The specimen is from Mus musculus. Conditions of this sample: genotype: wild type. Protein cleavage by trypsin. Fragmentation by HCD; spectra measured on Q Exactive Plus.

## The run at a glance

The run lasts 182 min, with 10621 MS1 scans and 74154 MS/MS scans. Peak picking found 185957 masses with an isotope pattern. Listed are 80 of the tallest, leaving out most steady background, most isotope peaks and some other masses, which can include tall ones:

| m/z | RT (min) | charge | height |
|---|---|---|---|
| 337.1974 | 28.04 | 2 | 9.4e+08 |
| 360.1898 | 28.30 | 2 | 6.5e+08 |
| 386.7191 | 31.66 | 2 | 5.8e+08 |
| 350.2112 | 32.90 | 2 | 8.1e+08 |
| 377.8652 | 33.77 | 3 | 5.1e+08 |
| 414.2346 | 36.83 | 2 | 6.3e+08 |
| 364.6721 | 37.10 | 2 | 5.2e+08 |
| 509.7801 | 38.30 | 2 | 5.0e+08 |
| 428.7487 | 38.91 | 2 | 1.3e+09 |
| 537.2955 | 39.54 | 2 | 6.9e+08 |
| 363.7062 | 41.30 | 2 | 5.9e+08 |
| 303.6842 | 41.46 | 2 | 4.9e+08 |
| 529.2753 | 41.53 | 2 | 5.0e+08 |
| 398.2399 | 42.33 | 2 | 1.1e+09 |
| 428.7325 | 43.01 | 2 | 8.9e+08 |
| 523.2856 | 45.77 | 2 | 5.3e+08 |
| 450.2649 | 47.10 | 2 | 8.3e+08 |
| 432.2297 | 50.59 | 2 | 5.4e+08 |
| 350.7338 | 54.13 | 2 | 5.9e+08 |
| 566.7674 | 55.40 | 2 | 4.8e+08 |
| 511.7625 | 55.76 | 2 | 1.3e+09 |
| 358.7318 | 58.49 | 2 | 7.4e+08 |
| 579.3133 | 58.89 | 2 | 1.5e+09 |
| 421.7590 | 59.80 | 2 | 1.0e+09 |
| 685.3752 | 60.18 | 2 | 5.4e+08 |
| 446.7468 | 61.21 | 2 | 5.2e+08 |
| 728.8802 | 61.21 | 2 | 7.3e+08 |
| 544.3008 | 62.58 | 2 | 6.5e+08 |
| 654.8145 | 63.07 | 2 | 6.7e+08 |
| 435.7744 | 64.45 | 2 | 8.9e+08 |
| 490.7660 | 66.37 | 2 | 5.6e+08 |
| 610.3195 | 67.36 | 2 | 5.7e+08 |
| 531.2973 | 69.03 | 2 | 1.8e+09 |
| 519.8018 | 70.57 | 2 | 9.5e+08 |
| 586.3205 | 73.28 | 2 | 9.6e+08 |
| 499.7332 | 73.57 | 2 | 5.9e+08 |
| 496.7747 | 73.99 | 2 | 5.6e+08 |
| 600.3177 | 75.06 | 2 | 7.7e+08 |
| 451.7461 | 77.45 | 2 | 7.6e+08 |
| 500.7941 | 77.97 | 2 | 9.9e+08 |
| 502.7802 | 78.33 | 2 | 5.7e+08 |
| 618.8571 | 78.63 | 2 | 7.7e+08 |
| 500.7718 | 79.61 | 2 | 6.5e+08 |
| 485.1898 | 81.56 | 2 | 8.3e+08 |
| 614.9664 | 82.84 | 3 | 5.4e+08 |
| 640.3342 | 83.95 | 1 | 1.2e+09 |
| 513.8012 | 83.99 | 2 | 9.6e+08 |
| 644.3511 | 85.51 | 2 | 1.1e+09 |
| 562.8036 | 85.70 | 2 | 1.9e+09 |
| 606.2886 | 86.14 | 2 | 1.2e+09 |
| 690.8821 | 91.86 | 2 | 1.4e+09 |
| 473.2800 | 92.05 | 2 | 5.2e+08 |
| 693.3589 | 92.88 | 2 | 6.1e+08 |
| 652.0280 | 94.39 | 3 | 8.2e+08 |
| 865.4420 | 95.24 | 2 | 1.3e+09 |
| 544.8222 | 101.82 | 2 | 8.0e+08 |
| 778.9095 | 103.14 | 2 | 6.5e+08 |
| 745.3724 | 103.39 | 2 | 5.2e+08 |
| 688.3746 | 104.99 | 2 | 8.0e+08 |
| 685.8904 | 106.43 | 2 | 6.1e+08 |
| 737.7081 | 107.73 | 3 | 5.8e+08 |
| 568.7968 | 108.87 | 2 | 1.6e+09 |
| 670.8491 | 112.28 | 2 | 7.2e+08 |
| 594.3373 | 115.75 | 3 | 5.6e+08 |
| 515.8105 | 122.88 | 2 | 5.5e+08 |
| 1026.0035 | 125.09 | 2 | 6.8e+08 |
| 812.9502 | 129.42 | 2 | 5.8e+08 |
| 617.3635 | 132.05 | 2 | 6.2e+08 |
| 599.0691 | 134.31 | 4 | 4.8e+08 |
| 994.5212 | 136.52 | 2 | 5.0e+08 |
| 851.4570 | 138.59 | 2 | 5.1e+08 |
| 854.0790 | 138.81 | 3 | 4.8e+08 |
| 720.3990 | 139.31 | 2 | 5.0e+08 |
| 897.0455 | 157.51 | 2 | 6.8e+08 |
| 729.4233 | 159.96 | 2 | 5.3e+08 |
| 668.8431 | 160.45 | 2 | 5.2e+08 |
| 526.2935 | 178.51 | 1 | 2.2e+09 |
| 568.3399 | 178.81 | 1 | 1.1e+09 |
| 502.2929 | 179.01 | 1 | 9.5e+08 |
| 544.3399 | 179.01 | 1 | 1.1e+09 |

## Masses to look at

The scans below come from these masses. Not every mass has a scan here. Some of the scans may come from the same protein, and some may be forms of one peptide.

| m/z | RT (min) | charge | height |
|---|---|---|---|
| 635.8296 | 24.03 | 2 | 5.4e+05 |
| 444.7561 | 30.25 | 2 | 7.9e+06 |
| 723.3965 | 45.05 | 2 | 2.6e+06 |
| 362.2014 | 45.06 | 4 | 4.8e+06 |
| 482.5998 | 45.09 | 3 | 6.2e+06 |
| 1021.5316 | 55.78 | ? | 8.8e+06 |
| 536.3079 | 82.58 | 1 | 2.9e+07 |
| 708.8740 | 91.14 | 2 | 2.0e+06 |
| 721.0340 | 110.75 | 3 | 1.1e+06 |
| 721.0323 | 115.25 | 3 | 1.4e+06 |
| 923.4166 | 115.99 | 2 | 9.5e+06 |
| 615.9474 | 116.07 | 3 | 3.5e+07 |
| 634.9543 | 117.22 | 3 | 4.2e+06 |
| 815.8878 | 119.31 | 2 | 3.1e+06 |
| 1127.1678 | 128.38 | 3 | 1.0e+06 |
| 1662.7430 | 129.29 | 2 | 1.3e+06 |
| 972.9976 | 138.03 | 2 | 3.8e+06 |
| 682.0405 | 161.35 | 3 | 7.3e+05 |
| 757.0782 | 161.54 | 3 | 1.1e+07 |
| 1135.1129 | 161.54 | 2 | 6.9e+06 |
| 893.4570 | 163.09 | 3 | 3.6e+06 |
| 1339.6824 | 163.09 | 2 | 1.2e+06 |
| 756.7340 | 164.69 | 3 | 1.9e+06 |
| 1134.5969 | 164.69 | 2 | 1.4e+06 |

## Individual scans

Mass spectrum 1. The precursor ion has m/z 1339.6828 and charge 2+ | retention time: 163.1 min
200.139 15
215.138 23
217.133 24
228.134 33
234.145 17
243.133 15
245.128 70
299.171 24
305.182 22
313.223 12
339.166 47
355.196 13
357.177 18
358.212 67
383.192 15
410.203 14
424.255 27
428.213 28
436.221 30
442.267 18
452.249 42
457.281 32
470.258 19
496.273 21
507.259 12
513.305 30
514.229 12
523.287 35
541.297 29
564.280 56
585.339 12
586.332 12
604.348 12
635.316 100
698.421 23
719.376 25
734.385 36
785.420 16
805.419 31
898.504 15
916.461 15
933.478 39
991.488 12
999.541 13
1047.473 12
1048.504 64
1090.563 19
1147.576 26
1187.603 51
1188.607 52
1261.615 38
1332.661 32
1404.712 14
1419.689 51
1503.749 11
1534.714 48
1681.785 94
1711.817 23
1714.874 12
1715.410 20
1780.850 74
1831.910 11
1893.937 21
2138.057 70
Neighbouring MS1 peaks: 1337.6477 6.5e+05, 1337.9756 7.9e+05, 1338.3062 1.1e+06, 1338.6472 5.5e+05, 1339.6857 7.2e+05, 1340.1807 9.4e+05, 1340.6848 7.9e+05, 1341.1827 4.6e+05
Peak annotations: 234.145 is y2; 305.182 is y3; 436.221 is y4; 507.259 is y5; 564.280 is y6; 635.316 is y7; 734.385 is y8; 805.419 is y9; 933.478 is y10; 1048.504 is y11; 1147.576 is y12; 1261.615 is y13; 1332.661 is y14; 1419.689 is y15; 1534.714 is y16; 1681.785 is y17; 1780.850 is y18; 1893.937 is y19; 2138.057 is y21; 243.133 is b2; 357.177 is b4; 470.258 is b5; 541.297 is b6; 785.420 is b8; 898.504 is b9; 916.461 is y10-NH3; 339.166 is b4-H2O; 452.249 is b5-H2O; 523.287 is b6-H2O; 215.138 is a2; 442.267 is a5; 513.305 is a6; 217.133 is internal PF-CO; 228.134 is internal LGG; 245.128 is internal PF; 299.171 is internal QAV; 358.212 is internal PFI; 457.281 is internal PFIV; 604.348 is internal PFIVF; 719.376 is internal PFIVFD
Assignment: ELGGLAPFIVFDSANVDQAVAGAMASK (prob. 0.99)
From: Succinate-semialdehyde dehydrogenase, mitochondrial (Aldh5a1, Q8BWF0)

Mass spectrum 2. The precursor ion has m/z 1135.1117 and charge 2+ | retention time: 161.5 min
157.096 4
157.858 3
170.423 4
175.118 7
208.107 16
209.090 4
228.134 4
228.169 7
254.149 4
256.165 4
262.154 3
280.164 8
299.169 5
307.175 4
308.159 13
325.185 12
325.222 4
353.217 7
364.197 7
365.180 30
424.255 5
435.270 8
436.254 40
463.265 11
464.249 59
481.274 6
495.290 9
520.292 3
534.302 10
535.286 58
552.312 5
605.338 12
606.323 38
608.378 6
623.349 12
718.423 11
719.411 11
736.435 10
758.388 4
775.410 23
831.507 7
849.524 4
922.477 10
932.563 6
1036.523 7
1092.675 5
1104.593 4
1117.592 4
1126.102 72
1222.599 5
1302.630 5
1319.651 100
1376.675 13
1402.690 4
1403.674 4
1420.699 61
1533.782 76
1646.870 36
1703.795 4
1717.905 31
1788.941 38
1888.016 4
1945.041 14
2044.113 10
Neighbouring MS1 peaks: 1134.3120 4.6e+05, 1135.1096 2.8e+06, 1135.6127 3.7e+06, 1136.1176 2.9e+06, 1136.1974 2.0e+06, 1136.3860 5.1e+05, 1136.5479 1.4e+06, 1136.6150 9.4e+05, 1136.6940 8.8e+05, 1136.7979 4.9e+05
Peak annotations: 175.118 is y1; 520.292 is y4; 775.410 is y7; 922.477 is y8; 1036.523 is y9; 1222.599 is y10; 1319.651 is y11; 1420.699 is y12; 1533.782 is y13; 1646.870 is y14; 1717.905 is y15; 1788.941 is y16; 1888.016 is y17; 1945.041 is y18; 2044.113 is y19; 325.185 is b3; 481.274 is b5; 552.312 is b6; 623.349 is b7; 736.435 is b8; 849.524 is b9; 758.388 is y7-NH3; 1302.630 is y11-NH3; 1402.690 is y12-H2O; 1403.674 is y12-NH3; 208.107 is b2-H2O; 209.090 is b2-NH3; 307.175 is b3-H2O; 308.159 is b3-NH3; 364.197 is b4-H2O; 365.180 is b4-NH3; 463.265 is b5-H2O; 464.249 is b5-NH3; 534.302 is b6-H2O; 535.286 is b6-NH3; 605.338 is b7-H2O; 606.323 is b7-NH3; 718.423 is b8-H2O; 719.411 is b8-NH3; 831.507 is b9-H2O; 1126.102 is parent-H2O 2+; 157.096 is internal VG; 228.134 is internal GVA; 254.149 is internal PVG; 256.165 is internal VGV; 299.169 is internal GVAA; 353.217 is internal PVGV; 424.255 is internal PVGVA; 495.290 is internal PVGVAA
Assignment: QPVGVAAIITPWNFPSAMITR (prob. 0.99)
From: Succinate-semialdehyde dehydrogenase, mitochondrial (Aldh5a1, Q8BWF0)

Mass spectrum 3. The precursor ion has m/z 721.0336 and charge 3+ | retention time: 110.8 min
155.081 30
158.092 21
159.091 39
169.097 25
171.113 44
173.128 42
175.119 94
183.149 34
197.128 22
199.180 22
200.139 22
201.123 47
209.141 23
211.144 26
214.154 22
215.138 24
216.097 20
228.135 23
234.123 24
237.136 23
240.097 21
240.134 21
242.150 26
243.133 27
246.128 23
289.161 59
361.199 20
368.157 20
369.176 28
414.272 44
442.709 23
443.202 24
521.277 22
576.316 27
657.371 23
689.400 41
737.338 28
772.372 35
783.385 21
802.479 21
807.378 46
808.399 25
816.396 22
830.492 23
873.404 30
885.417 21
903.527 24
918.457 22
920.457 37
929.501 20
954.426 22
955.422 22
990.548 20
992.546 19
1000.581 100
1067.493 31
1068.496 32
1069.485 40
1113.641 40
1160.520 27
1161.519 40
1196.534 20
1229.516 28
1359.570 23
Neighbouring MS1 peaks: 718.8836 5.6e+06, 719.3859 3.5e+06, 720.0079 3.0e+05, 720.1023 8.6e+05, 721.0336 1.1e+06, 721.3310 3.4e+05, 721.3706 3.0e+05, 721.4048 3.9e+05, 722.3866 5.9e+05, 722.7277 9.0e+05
Peak annotations: 175.119 is y1; 576.316 is y5; 689.400 is y6; 802.479 is y7; 903.527 is y8; 1000.581 is y9; 737.338 is b7; 369.176 is b7 2+; 442.709 is b8 2+; 1160.520 is b10; 158.092 is y1-NH3; 246.128 is b4-H2O 2+; 1161.519 is b10 13C
Assignment: RHQSGGNFFEPTLLSNVTR isolated at M+1 (prob. 0.35)
From: Succinate-semialdehyde dehydrogenase, mitochondrial (Aldh5a1, Q8BWF0), if the peptide is right

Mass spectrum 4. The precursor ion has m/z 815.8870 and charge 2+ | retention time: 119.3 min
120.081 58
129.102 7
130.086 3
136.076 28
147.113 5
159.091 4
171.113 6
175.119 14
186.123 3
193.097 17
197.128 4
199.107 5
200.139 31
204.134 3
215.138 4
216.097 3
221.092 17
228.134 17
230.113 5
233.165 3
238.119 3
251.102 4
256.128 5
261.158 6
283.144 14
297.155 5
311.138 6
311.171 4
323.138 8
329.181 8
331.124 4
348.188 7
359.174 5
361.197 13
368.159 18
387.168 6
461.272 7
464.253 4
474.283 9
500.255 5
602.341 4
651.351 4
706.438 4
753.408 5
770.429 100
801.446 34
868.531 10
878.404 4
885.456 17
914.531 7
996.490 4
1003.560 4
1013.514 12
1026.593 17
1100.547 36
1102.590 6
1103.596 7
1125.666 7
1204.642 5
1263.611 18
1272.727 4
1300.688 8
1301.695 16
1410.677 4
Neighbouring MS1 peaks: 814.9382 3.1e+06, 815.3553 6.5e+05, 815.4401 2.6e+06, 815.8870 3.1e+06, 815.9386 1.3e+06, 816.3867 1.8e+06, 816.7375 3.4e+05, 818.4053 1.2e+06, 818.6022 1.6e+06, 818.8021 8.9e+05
Peak annotations: 175.119 is y1; 361.197 is y2; 474.283 is y3; 602.341 is y4; 770.429 is y6; 885.456 is y7; 1013.514 is y8; 1100.547 is y9; 1263.611 is y10; 1410.677 is y11; 221.092 is b2; 368.159 is b3; 753.408 is y6-NH3; 996.490 is y8-NH3; 193.097 is a2; 216.097 is internal SQ; 251.102 is internal YS; 283.144 is internal YF-CO; 297.155 is internal PAQ; 311.138 is internal YF; 331.124 is internal SQD; 120.081 is imm. F; 136.076 is imm. Y; 159.091 is imm. W
Assignment: GYFYSQDPAQIWR (prob. 0.99)
From: Succinate-semialdehyde dehydrogenase, mitochondrial (Aldh5a1, Q8BWF0)

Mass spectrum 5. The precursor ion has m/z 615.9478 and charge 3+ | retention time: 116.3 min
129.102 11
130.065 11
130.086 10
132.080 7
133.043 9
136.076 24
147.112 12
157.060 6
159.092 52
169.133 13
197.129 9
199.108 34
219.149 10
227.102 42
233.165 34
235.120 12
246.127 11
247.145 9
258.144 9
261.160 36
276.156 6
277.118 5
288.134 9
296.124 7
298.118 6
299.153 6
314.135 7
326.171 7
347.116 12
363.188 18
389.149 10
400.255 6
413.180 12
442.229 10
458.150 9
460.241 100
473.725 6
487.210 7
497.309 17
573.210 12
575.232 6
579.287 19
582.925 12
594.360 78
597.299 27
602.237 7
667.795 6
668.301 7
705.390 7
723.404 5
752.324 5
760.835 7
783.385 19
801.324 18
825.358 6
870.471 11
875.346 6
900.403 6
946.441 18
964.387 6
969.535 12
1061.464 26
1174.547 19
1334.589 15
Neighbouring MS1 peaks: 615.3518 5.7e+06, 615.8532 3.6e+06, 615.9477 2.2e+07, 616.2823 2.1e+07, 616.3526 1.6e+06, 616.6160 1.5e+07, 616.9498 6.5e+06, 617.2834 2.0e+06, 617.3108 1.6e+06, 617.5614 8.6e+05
Peak annotations: 147.112 is y1; 276.156 is y2; 363.188 is y3; 460.241 is y4; 597.299 is y5; 299.153 is y5 2+; 783.385 is y6; 946.441 is y7; 473.725 is y7 2+; 1061.464 is y8; 1174.547 is y9; 1334.589 is y10; 667.795 is y10 2+; 760.835 is y11 2+; 825.358 is y12 2+; 582.925 is y13 3+; 197.129 is b2; 326.171 is b3; 129.102 is y1-H2O; 130.086 is y1-NH3; 258.144 is y2-H2O; 442.229 is y4-H2O; 579.287 is y5-H2O; 752.324 is y11-NH3 2+; 169.133 is a2; 199.108 is internal PE-CO; 227.102 is internal PE; 235.120 is internal HP; 296.124 is internal PSE-H2O; 314.135 is internal PSE; 347.116 is internal WC[Carbamidomethyl]; 389.149 is internal C[Carbamidomethyl]LD; 413.180 is internal PEW; 487.210 is internal YWH; 573.210 is internal PEWC[Carbamidomethyl]; 575.232 is internal WC[Carbamidomethyl]LD; 602.237 is internal DYWH; 801.324 is internal PEWC[Carbamidomethyl]LD; 133.043 is imm. C(cam); 136.076 is imm. Y; 159.092 is imm. W; 668.301 is y10 2+ 13C
Assignment: VPEWC[Carbamidomethyl]LDYWHPSEK (prob. 0.99)
From: NADH dehydrogenase [ubiquinone] 1 beta subcomplex subunit 9 (Ndufb9, Q9CQJ8)

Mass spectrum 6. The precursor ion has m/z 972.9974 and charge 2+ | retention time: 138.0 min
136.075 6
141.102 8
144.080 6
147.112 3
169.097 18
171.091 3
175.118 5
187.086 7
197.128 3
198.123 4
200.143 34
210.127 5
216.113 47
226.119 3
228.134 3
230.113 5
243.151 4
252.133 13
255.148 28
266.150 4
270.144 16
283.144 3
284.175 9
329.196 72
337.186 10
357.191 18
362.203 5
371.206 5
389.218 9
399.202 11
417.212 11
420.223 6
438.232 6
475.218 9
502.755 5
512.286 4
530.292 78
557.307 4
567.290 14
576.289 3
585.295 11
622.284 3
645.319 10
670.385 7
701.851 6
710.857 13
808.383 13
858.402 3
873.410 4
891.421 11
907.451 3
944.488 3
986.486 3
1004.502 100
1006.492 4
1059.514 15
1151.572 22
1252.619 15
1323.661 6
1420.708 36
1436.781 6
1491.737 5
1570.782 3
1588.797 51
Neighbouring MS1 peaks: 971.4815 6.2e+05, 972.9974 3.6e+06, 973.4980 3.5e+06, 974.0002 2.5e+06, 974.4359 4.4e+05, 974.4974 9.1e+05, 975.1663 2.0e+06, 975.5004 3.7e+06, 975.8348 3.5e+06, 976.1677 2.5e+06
Peak annotations: 147.112 is y1; 362.203 is y4; 530.292 is y6; 645.319 is y7; 808.383 is y8; 907.451 is y9; 1004.502 is y10; 502.755 is y10 2+; 1151.572 is y11; 576.289 is y11 2+; 1252.619 is y12; 1323.661 is y13; 1420.708 is y14; 710.857 is y14 2+; 1491.737 is y15; 1588.797 is y16; 357.191 is b2; 512.286 is y6-H2O; 986.486 is y10-H2O; 701.851 is y14-H2O 2+; 1570.782 is y16-H2O; 216.113 is a1; 329.196 is a2; 141.102 is internal PA-CO; 169.097 is internal PA; 197.128 is internal PV; 252.133 is internal PAT-H2O; 266.150 is internal PAP; 270.144 is internal PAT; 337.186 is internal PAPA; 417.212 is internal PATF; 438.232 is internal PAPAT; 475.218 is internal PVYD; 136.075 is imm. Y
Assignment: [Carbamidomethyl]-WLPAPATFPVYDPASGAK (prob. 0.65)
From: Succinate-semialdehyde dehydrogenase, mitochondrial (Aldh5a1, Q8BWF0), if the peptide is right

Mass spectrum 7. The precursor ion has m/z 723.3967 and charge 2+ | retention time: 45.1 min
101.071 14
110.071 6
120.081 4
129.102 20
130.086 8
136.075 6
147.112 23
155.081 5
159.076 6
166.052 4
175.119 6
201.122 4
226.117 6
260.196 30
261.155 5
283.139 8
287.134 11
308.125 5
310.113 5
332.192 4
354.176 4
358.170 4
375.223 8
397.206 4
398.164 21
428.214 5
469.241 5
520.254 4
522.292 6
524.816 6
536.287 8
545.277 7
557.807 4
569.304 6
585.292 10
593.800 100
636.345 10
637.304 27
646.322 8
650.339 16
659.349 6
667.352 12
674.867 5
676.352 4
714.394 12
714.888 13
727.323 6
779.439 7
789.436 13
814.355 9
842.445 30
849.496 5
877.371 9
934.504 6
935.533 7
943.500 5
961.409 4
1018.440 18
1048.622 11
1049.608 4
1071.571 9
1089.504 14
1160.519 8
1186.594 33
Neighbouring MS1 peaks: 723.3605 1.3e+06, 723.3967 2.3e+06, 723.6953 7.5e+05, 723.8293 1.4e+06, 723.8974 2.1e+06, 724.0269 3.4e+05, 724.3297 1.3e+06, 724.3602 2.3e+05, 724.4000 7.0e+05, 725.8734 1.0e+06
Peak annotations: 147.112 is y1; 260.196 is y2; 375.223 is y3; 569.304 is y5; 779.439 is y7; 935.533 is y8; 1048.622 is y9; 524.816 is y9 2+; 674.867 is y12 2+; 155.081 is b2; 283.139 is b3; 398.164 is b4; 667.352 is b6; 934.504 is b9; 1071.571 is b10; 536.287 is b10 2+; 1186.594 is b11; 593.800 is b11 2+; 650.339 is b12 2+; 129.102 is y1-H2O; 130.086 is y1-NH3; 585.292 is b11-NH3 2+; 714.394 is parent-H2O 2+; 714.888 is parent-NH3 2+; 310.113 is internal GHD; 101.071 is imm. Q; 110.071 is imm. H
Assignment: PGQDIRPIGHDIK (prob. 0.99)
From: Gephyrin (Gphn, Q8BUV3)

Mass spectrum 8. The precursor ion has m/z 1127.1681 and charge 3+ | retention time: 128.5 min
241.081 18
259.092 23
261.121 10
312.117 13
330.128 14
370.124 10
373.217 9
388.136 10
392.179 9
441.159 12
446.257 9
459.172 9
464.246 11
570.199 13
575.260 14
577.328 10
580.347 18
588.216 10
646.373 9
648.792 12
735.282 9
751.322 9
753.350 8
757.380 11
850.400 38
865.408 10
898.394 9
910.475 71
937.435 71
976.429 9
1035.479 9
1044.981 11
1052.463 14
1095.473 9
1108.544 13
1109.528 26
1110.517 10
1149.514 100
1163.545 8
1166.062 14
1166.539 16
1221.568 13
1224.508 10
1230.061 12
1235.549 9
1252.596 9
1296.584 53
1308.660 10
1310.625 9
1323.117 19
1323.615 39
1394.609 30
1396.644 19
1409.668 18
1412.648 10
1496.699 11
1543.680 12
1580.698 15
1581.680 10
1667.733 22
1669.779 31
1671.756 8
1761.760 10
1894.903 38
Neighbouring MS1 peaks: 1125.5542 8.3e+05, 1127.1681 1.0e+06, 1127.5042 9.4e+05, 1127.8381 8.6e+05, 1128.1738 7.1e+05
Peak annotations: 753.350 is y7; 850.400 is y8; 937.435 is y9; 1052.463 is y10; 1149.514 is y11; 575.260 is y11 2+; 1296.584 is y12; 648.792 is y12 2+; 1409.668 is y13; 1669.779 is y15; 1894.903 is y17; 1044.981 is y18 2+; 1230.061 is y21 2+; 1323.117 is y22 2+; 1396.644 is y23 2+; 330.128 is b3; 459.172 is b4; 588.216 is b5; 735.282 is b6; 261.121 is y4-NH3 2+; 1221.568 is y21-NH3 2+; 1581.680 is y26-NH3 2+; 312.117 is b3-H2O; 441.159 is b4-H2O; 570.199 is b5-H2O; 241.081 is internal EE-H2O; 259.092 is internal EE; 370.124 is internal EEE-H2O; 388.136 is internal EEE; 1323.615 is y22 2+ 13C
Assignment: EAEEEFWQNQH[Carbamidomethyl]PQPYIFPDSPGGTSFER (prob. 0.85) / EEAEEFWQNQH[Carbamidomethyl]PQPYIFPDSPGGTSFER (prob. 0.05)
The order of two neighbouring residues is in doubt.
From: NADH dehydrogenase [ubiquinone] 1 beta subcomplex subunit 9 (Ndufb9, Q9CQJ8)

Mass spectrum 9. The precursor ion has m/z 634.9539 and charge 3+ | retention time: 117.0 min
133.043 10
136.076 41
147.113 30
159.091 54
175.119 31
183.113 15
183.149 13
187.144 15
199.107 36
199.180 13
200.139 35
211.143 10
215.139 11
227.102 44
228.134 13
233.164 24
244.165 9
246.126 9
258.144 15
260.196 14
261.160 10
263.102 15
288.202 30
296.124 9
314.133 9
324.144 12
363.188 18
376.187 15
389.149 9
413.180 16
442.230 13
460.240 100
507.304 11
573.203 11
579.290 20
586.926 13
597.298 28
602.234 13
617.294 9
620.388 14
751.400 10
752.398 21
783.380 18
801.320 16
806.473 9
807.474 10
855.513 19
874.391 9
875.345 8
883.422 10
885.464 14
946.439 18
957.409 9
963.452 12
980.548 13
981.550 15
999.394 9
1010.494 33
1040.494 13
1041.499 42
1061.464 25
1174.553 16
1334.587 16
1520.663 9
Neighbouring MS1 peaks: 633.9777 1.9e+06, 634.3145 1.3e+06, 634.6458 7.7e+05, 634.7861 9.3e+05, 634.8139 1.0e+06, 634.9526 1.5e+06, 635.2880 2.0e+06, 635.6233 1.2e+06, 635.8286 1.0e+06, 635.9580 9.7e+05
Against scan 5, the neutral mass is about 57.02 Da heavier. Recurring here: scan 5's y3, y4, y5, y6, y7, y8, y9 and y10.
Peak annotations: 147.113 is y1; 363.188 is y3; 460.240 is y4; 597.298 is y5; 783.380 is y6; 946.439 is y7; 1061.464 is y8; 1174.553 is y9; 1334.587 is y10; 1520.663 is y11; 957.409 is b7; 258.144 is y2-H2O; 442.230 is y4-H2O; 579.290 is y5-H2O; 296.124 is internal PSE-H2O; 314.133 is internal PSE; 389.149 is internal C[Carbamidomethyl]LD; 413.180 is internal PEW; 602.234 is internal DYWH; 801.320 is internal PEWC[Carbamidomethyl]LD; 133.043 is imm. C(cam); 136.076 is imm. Y; 159.091 is imm. W
Assignment: [Carbamidomethyl]-VPEWC[Carbamidomethyl]LDYWHPSEK (prob. 0.70)
From: NADH dehydrogenase [ubiquinone] 1 beta subcomplex subunit 9 (Ndufb9, Q9CQJ8), if the peptide is right

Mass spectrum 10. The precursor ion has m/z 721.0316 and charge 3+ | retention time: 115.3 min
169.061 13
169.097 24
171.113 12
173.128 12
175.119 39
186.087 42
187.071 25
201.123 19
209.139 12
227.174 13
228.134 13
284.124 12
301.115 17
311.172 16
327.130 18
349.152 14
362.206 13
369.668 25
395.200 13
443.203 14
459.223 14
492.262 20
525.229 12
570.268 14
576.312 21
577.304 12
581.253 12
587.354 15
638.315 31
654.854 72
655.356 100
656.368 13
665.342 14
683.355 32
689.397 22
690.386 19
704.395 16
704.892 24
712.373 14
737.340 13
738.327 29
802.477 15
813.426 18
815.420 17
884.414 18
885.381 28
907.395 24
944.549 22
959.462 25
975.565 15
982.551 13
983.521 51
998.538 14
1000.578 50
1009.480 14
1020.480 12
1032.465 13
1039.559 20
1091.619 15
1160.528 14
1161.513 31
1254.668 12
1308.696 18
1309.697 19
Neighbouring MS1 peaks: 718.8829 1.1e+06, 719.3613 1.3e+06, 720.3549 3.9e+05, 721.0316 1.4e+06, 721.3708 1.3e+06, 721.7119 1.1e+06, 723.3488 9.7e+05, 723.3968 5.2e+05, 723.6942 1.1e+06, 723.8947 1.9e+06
Peak annotations: 175.119 is y1; 576.312 is y5; 689.397 is y6; 802.477 is y7; 1000.578 is y9; 712.373 is y12 2+; 738.327 is b7; 369.668 is b7 2+; 443.203 is b8 2+; 1032.465 is b9; 1161.513 is b10; 581.253 is b10 2+
Assignment: RHQSGGN[Deamidated]FFEPTLLSNVTR (prob. 0.65) / RHQ[Deamidated]SGGNFFEPTLLSNVTR (prob. 0.25)
Same sequence; the site is what is uncertain.
From: Succinate-semialdehyde dehydrogenase, mitochondrial (Aldh5a1, Q8BWF0)

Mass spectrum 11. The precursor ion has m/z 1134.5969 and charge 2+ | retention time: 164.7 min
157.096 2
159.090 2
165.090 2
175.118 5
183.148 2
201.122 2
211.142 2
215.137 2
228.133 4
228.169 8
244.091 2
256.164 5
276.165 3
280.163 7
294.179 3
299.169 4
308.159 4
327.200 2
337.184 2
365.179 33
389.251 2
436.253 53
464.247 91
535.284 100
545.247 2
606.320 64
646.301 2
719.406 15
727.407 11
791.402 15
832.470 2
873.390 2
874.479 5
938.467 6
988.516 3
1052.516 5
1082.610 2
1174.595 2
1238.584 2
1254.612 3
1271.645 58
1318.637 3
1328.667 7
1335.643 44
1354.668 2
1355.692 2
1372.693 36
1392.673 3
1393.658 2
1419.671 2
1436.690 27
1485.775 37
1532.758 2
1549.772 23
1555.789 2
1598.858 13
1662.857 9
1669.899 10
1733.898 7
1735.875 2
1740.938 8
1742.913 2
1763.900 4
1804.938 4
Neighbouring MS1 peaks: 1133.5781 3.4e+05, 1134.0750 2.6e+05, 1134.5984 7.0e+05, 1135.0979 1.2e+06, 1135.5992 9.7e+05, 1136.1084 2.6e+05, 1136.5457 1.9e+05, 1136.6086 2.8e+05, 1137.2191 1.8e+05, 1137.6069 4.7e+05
Peak annotations: 175.118 is y1; 276.165 is y2; 389.251 is y3; 791.402 is y7; 938.467 is y8; 1052.516 is y9; 1238.584 is y10; 1335.643 is y11; 1436.690 is y12; 1549.772 is y13; 1662.857 is y14; 1733.898 is y15; 1804.938 is y16; 308.159 is b3; 365.179 is b4; 464.247 is b5; 535.284 is b6; 606.320 is b7; 719.406 is b8; 727.407 is y7-CH4SO; 988.516 is y9-CH4SO; 1174.595 is y10-CH4SO; 1271.645 is y11-CH4SO; 1372.693 is y12-CH4SO; 1419.671 is y12-NH3; 1485.775 is y13-CH4SO; 1532.758 is y13-NH3; 1598.858 is y14-CH4SO; 1669.899 is y15-CH4SO; 1740.938 is y16-CH4SO; 280.163 is a3; 337.184 is a4; 436.253 is a5; 157.096 is internal VG; 215.137 is internal IT; 228.133 is internal GVA; 256.164 is internal VGV; 299.169 is internal GVAA; 327.200 is internal VGVA; 545.247 is internal PWNF; 159.090 is imm. W
Assignment: [Gln->pyro-Glu]-QPVGVAAIITPWNFPSAM[Oxidation]ITR (prob. 0.99)
From: Succinate-semialdehyde dehydrogenase, mitochondrial (Aldh5a1, Q8BWF0)

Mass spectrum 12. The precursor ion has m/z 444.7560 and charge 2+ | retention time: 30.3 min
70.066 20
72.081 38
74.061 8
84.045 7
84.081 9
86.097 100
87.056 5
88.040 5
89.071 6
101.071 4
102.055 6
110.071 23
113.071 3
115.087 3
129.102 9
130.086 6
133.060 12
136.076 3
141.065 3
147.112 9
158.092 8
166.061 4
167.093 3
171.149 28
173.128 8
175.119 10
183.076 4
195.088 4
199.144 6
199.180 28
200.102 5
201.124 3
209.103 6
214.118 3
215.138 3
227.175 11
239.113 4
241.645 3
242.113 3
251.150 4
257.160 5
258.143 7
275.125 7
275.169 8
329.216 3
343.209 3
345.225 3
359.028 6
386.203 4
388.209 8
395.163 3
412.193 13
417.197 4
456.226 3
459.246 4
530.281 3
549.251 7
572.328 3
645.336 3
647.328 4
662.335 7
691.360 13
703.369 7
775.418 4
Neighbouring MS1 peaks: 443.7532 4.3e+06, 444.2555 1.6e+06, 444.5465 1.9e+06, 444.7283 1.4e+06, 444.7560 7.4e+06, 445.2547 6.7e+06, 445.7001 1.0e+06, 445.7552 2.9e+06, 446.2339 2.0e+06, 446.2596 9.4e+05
Peak annotations: 133.060 is y1; 412.193 is y4; 549.251 is y5; 662.335 is y6; 775.418 is y7; 388.209 is y7 2+; 227.175 is b2; 343.209 is b6 2+; 395.163 is y4-NH3; 199.180 is a2; 209.103 is internal HA; 251.150 is internal LH; 275.125 is internal HH; 417.197 is internal HHAA; 459.246 is internal LHHA; 86.097 is imm. L/I; 87.056 is imm. N; 110.071 is imm. H
Assignment: ILLHHAAN (prob. 0.98)
From: Succinate-semialdehyde dehydrogenase, mitochondrial (Aldh5a1, Q8BWF0)

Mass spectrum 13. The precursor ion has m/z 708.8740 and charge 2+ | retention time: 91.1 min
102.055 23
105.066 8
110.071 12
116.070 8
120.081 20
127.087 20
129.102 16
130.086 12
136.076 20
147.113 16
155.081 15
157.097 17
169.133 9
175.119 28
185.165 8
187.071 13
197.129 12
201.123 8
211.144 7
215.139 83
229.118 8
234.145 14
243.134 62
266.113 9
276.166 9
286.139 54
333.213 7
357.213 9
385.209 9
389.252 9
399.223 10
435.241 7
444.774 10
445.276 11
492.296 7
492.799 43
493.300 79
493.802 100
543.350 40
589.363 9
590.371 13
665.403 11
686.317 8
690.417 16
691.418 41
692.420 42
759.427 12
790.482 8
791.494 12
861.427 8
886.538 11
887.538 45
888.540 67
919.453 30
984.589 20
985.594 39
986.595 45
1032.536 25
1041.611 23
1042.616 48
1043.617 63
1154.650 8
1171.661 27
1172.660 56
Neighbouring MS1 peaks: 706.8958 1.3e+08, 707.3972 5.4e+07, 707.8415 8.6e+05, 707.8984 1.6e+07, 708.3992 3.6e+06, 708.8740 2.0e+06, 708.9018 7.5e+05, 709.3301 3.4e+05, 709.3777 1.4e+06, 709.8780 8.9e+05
Peak annotations: 147.113 is y1; 234.145 is y2; 333.213 is y3; 543.350 is y5; 759.427 is y7; 919.453 is y8; 1032.536 is y9; 157.097 is b2; 286.139 is b3; 385.209 is b4; 130.086 is y1-NH3; 129.102 is a2; 357.213 is a4; 102.055 is imm. E
Assignment: VGEVLC[Carbamidomethyl]TDPLVSK (prob. 0.99)
From: Succinate-semialdehyde dehydrogenase, mitochondrial (Aldh5a1, Q8BWF0)

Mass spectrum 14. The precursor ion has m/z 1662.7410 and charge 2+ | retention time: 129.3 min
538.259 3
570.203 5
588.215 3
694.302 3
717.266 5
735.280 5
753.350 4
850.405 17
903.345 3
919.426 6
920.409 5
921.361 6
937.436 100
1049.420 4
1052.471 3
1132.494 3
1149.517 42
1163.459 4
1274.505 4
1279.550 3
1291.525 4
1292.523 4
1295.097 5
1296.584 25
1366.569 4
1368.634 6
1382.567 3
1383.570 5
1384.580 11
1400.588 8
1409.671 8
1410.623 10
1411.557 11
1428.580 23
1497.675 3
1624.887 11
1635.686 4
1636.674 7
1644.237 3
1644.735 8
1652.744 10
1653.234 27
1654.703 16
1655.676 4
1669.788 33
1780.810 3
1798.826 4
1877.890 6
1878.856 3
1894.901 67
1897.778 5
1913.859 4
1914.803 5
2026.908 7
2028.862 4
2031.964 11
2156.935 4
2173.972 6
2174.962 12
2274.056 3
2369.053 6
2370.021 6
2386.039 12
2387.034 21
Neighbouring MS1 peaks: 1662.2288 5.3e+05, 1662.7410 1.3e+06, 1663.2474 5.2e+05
Peak annotations: 538.259 is y4; 753.350 is y7; 850.405 is y8; 937.436 is y9; 1052.471 is y10; 1149.517 is y11; 1296.584 is y12; 1409.671 is y13; 1669.788 is y15; 1894.901 is y17; 2031.964 is y18; 2274.056 is y20; 588.215 is b5; 735.280 is b6; 921.361 is b7; 1049.420 is b8; 1163.459 is b9; 1291.525 is b10; 1428.580 is b11; 2026.908 is b16; 2173.972 is b17; 2386.039 is b19; 919.426 is y9-H2O; 920.409 is y9-NH3; 1132.494 is y11-NH3; 1279.550 is y12-NH3; 1780.810 is y16-NH3; 1877.890 is y17-NH3; 570.203 is b5-H2O; 717.266 is b6-H2O; 903.345 is b7-H2O; 1274.505 is b10-NH3; 1411.557 is b11-NH3; 1635.686 is b13-H2O; 1636.674 is b13-NH3; 2156.935 is b17-NH3; 1400.588 is a11; 1652.744 is parent-H2O 2+; 1653.234 is parent-NH3 2+; 1292.523 is b10 13C; 2174.962 is b17 13C; 2387.034 is b19 13C
Assignment: EAEEEFWQNQHPQPYIFPDSPGGTSFER isolated at M+2 (prob. 0.95)
From: NADH dehydrogenase [ubiquinone] 1 beta subcomplex subunit 9 (Ndufb9, Q9CQJ8)

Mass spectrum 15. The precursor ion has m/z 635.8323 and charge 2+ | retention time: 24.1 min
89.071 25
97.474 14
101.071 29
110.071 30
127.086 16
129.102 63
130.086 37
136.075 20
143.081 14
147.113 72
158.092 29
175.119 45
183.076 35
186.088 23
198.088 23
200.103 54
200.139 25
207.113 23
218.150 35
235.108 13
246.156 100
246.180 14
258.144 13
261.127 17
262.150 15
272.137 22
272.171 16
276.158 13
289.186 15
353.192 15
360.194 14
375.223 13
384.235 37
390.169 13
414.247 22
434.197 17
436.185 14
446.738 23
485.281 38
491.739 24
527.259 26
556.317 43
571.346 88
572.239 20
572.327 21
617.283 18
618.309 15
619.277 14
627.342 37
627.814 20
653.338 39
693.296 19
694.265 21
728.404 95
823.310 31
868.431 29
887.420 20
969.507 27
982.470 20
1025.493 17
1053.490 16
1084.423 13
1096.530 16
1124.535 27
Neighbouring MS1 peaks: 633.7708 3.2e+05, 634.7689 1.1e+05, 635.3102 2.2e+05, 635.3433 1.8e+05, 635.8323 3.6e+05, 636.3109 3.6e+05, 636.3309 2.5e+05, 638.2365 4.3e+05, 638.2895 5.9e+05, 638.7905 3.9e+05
Peak annotations: 147.113 is y1; 218.150 is y2; 289.186 is y3; 887.420 is y9; 384.235 is b3; 653.338 is b6; 868.431 is b8; 982.470 is b9; 491.739 is b9 2+; 527.259 is b10 2+; 1124.535 is b11; 129.102 is y1-H2O; 130.086 is y1-NH3; 200.139 is a2; 101.071 is imm. Q
Assignment: NLRPGDSQNAAK (prob. 0.90)
From: Immunity-related GTPase family Q protein (Irgq, Q8VIM9)

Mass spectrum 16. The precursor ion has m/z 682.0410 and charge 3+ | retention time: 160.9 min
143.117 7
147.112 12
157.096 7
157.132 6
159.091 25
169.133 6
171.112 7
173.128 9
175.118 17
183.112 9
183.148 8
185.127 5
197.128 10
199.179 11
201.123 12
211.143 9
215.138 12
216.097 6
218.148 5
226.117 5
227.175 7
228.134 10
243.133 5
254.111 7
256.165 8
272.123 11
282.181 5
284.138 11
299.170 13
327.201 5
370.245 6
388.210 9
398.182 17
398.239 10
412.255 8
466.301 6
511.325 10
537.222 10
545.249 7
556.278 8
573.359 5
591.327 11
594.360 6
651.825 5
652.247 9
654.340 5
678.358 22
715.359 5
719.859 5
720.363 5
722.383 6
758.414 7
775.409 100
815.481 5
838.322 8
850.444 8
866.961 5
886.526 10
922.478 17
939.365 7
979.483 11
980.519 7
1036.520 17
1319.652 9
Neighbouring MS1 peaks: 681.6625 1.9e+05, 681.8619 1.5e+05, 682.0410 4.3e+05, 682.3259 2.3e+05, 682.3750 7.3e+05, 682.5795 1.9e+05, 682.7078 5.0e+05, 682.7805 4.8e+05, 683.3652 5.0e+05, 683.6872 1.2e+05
Against scan 2, this peptide measures about 225.11 Da lighter. Recurring here: scan 2's y1, y7, y8, y9 and y11. Shifted by that mass: scan 2's b5 to 256.165 (b3 here), b6 to 327.201 (b4 here), b7 to 398.239 (b5 here), b8 to 511.325 (b6 here).
Peak annotations: 175.118 is y1; 591.327 is y5; 678.358 is y6; 775.409 is y7; 388.210 is y7 2+; 922.478 is y8; 1036.520 is y9; 1319.652 is y11; 157.096 is b2; 256.165 is b3; 327.201 is b4; 398.239 is b5; 511.325 is b6; 850.444 is y15-H2O 2+; 370.245 is a5; 143.117 is internal VA-CO; 157.132 is internal AI-CO; 171.112 is internal VA; 185.127 is internal AI; 197.128 is internal IT-H2O; 199.179 is internal II-CO; 215.138 is internal IT; 227.175 is internal II; 228.134 is internal GVA; 284.138 is internal PW; 299.170 is internal GVAA; 398.182 is internal PWN; 545.249 is internal PWNF; 159.091 is imm. W
Assignment: VGVAAIITPWNFPSAMITR (prob. 0.99)
From: Succinate-semialdehyde dehydrogenase, mitochondrial (Aldh5a1, Q8BWF0)

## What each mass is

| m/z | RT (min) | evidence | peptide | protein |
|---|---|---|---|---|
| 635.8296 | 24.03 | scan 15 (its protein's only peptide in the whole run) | NLRPGDSQNAAK | Irgq (rests on one peptide) |
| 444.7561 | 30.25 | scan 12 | ILLHHAAN | Aldh5a1 |
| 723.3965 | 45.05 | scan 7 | PGQDIRPIGHDIK | Gphn |
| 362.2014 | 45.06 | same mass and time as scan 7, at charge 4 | PGQDIRPIGHDIK | Gphn |
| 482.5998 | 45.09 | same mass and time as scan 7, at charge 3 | PGQDIRPIGHDIK | Gphn |
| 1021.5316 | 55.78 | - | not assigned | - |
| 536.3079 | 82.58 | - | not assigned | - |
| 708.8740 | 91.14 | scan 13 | VGEVLC[Carbamidomethyl]TDPLVSK | Aldh5a1 |
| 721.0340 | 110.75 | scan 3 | RHQSGGNFFEPTLLSNVTR isolated at M+1 (only a guess) | Aldh5a1, if the peptide is right |
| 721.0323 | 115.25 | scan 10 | RHQSGGN[Deamidated]FFEPTLLSNVTR (site uncertain) | Aldh5a1 |
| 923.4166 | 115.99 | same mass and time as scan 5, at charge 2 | VPEWC[Carbamidomethyl]LDYWHPSEK | Ndufb9 |
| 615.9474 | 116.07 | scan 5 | VPEWC[Carbamidomethyl]LDYWHPSEK | Ndufb9 |
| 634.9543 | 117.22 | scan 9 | [Carbamidomethyl]-VPEWC[Carbamidomethyl]LDYWHPSEK (uncertain) | Ndufb9, if the peptide is right |
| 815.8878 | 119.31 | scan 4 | GYFYSQDPAQIWR | Aldh5a1 |
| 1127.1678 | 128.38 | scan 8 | EAEEEFWQNQH[Carbamidomethyl]PQPYIFPDSPGGTSFER | Ndufb9 |
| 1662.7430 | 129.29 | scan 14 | EAEEEFWQNQHPQPYIFPDSPGGTSFER isolated at M+2 | Ndufb9 |
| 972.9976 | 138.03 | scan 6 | [Carbamidomethyl]-WLPAPATFPVYDPASGAK (uncertain) | Aldh5a1, if the peptide is right |
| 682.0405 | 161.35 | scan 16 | VGVAAIITPWNFPSAMITR | Aldh5a1 |
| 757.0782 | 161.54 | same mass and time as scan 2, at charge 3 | QPVGVAAIITPWNFPSAMITR | Aldh5a1 |
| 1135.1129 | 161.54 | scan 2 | QPVGVAAIITPWNFPSAMITR | Aldh5a1 |
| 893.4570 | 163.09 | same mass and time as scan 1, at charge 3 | ELGGLAPFIVFDSANVDQAVAGAMASK | Aldh5a1 |
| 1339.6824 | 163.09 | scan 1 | ELGGLAPFIVFDSANVDQAVAGAMASK | Aldh5a1 |
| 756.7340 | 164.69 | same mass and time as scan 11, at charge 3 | [Gln->pyro-Glu]-QPVGVAAIITPWNFPSAM[Oxidation]ITR | Aldh5a1 |
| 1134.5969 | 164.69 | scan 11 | [Gln->pyro-Glu]-QPVGVAAIITPWNFPSAM[Oxidation]ITR | Aldh5a1 |

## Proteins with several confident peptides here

- Scans 1, 2, 4, 10, 11, 12, 13 and 16: 7 peptides of Succinate-semialdehyde dehydrogenase, mitochondrial (Aldh5a1, Q8BWF0). These scans cover residues 181-201, 255-267, 279-286, 294-320, 400-418 and 456-468 of its 523 residues. Scans 3 and 6 may belong here too.
- Scans 5, 8 and 14: 2 peptides of NADH dehydrogenase [ubiquinone] 1 beta subcomplex subunit 9 (Ndufb9, Q9CQJ8). These scans cover residues 66-93 and 99-112 of its 179 residues. Scan 9 may belong here too.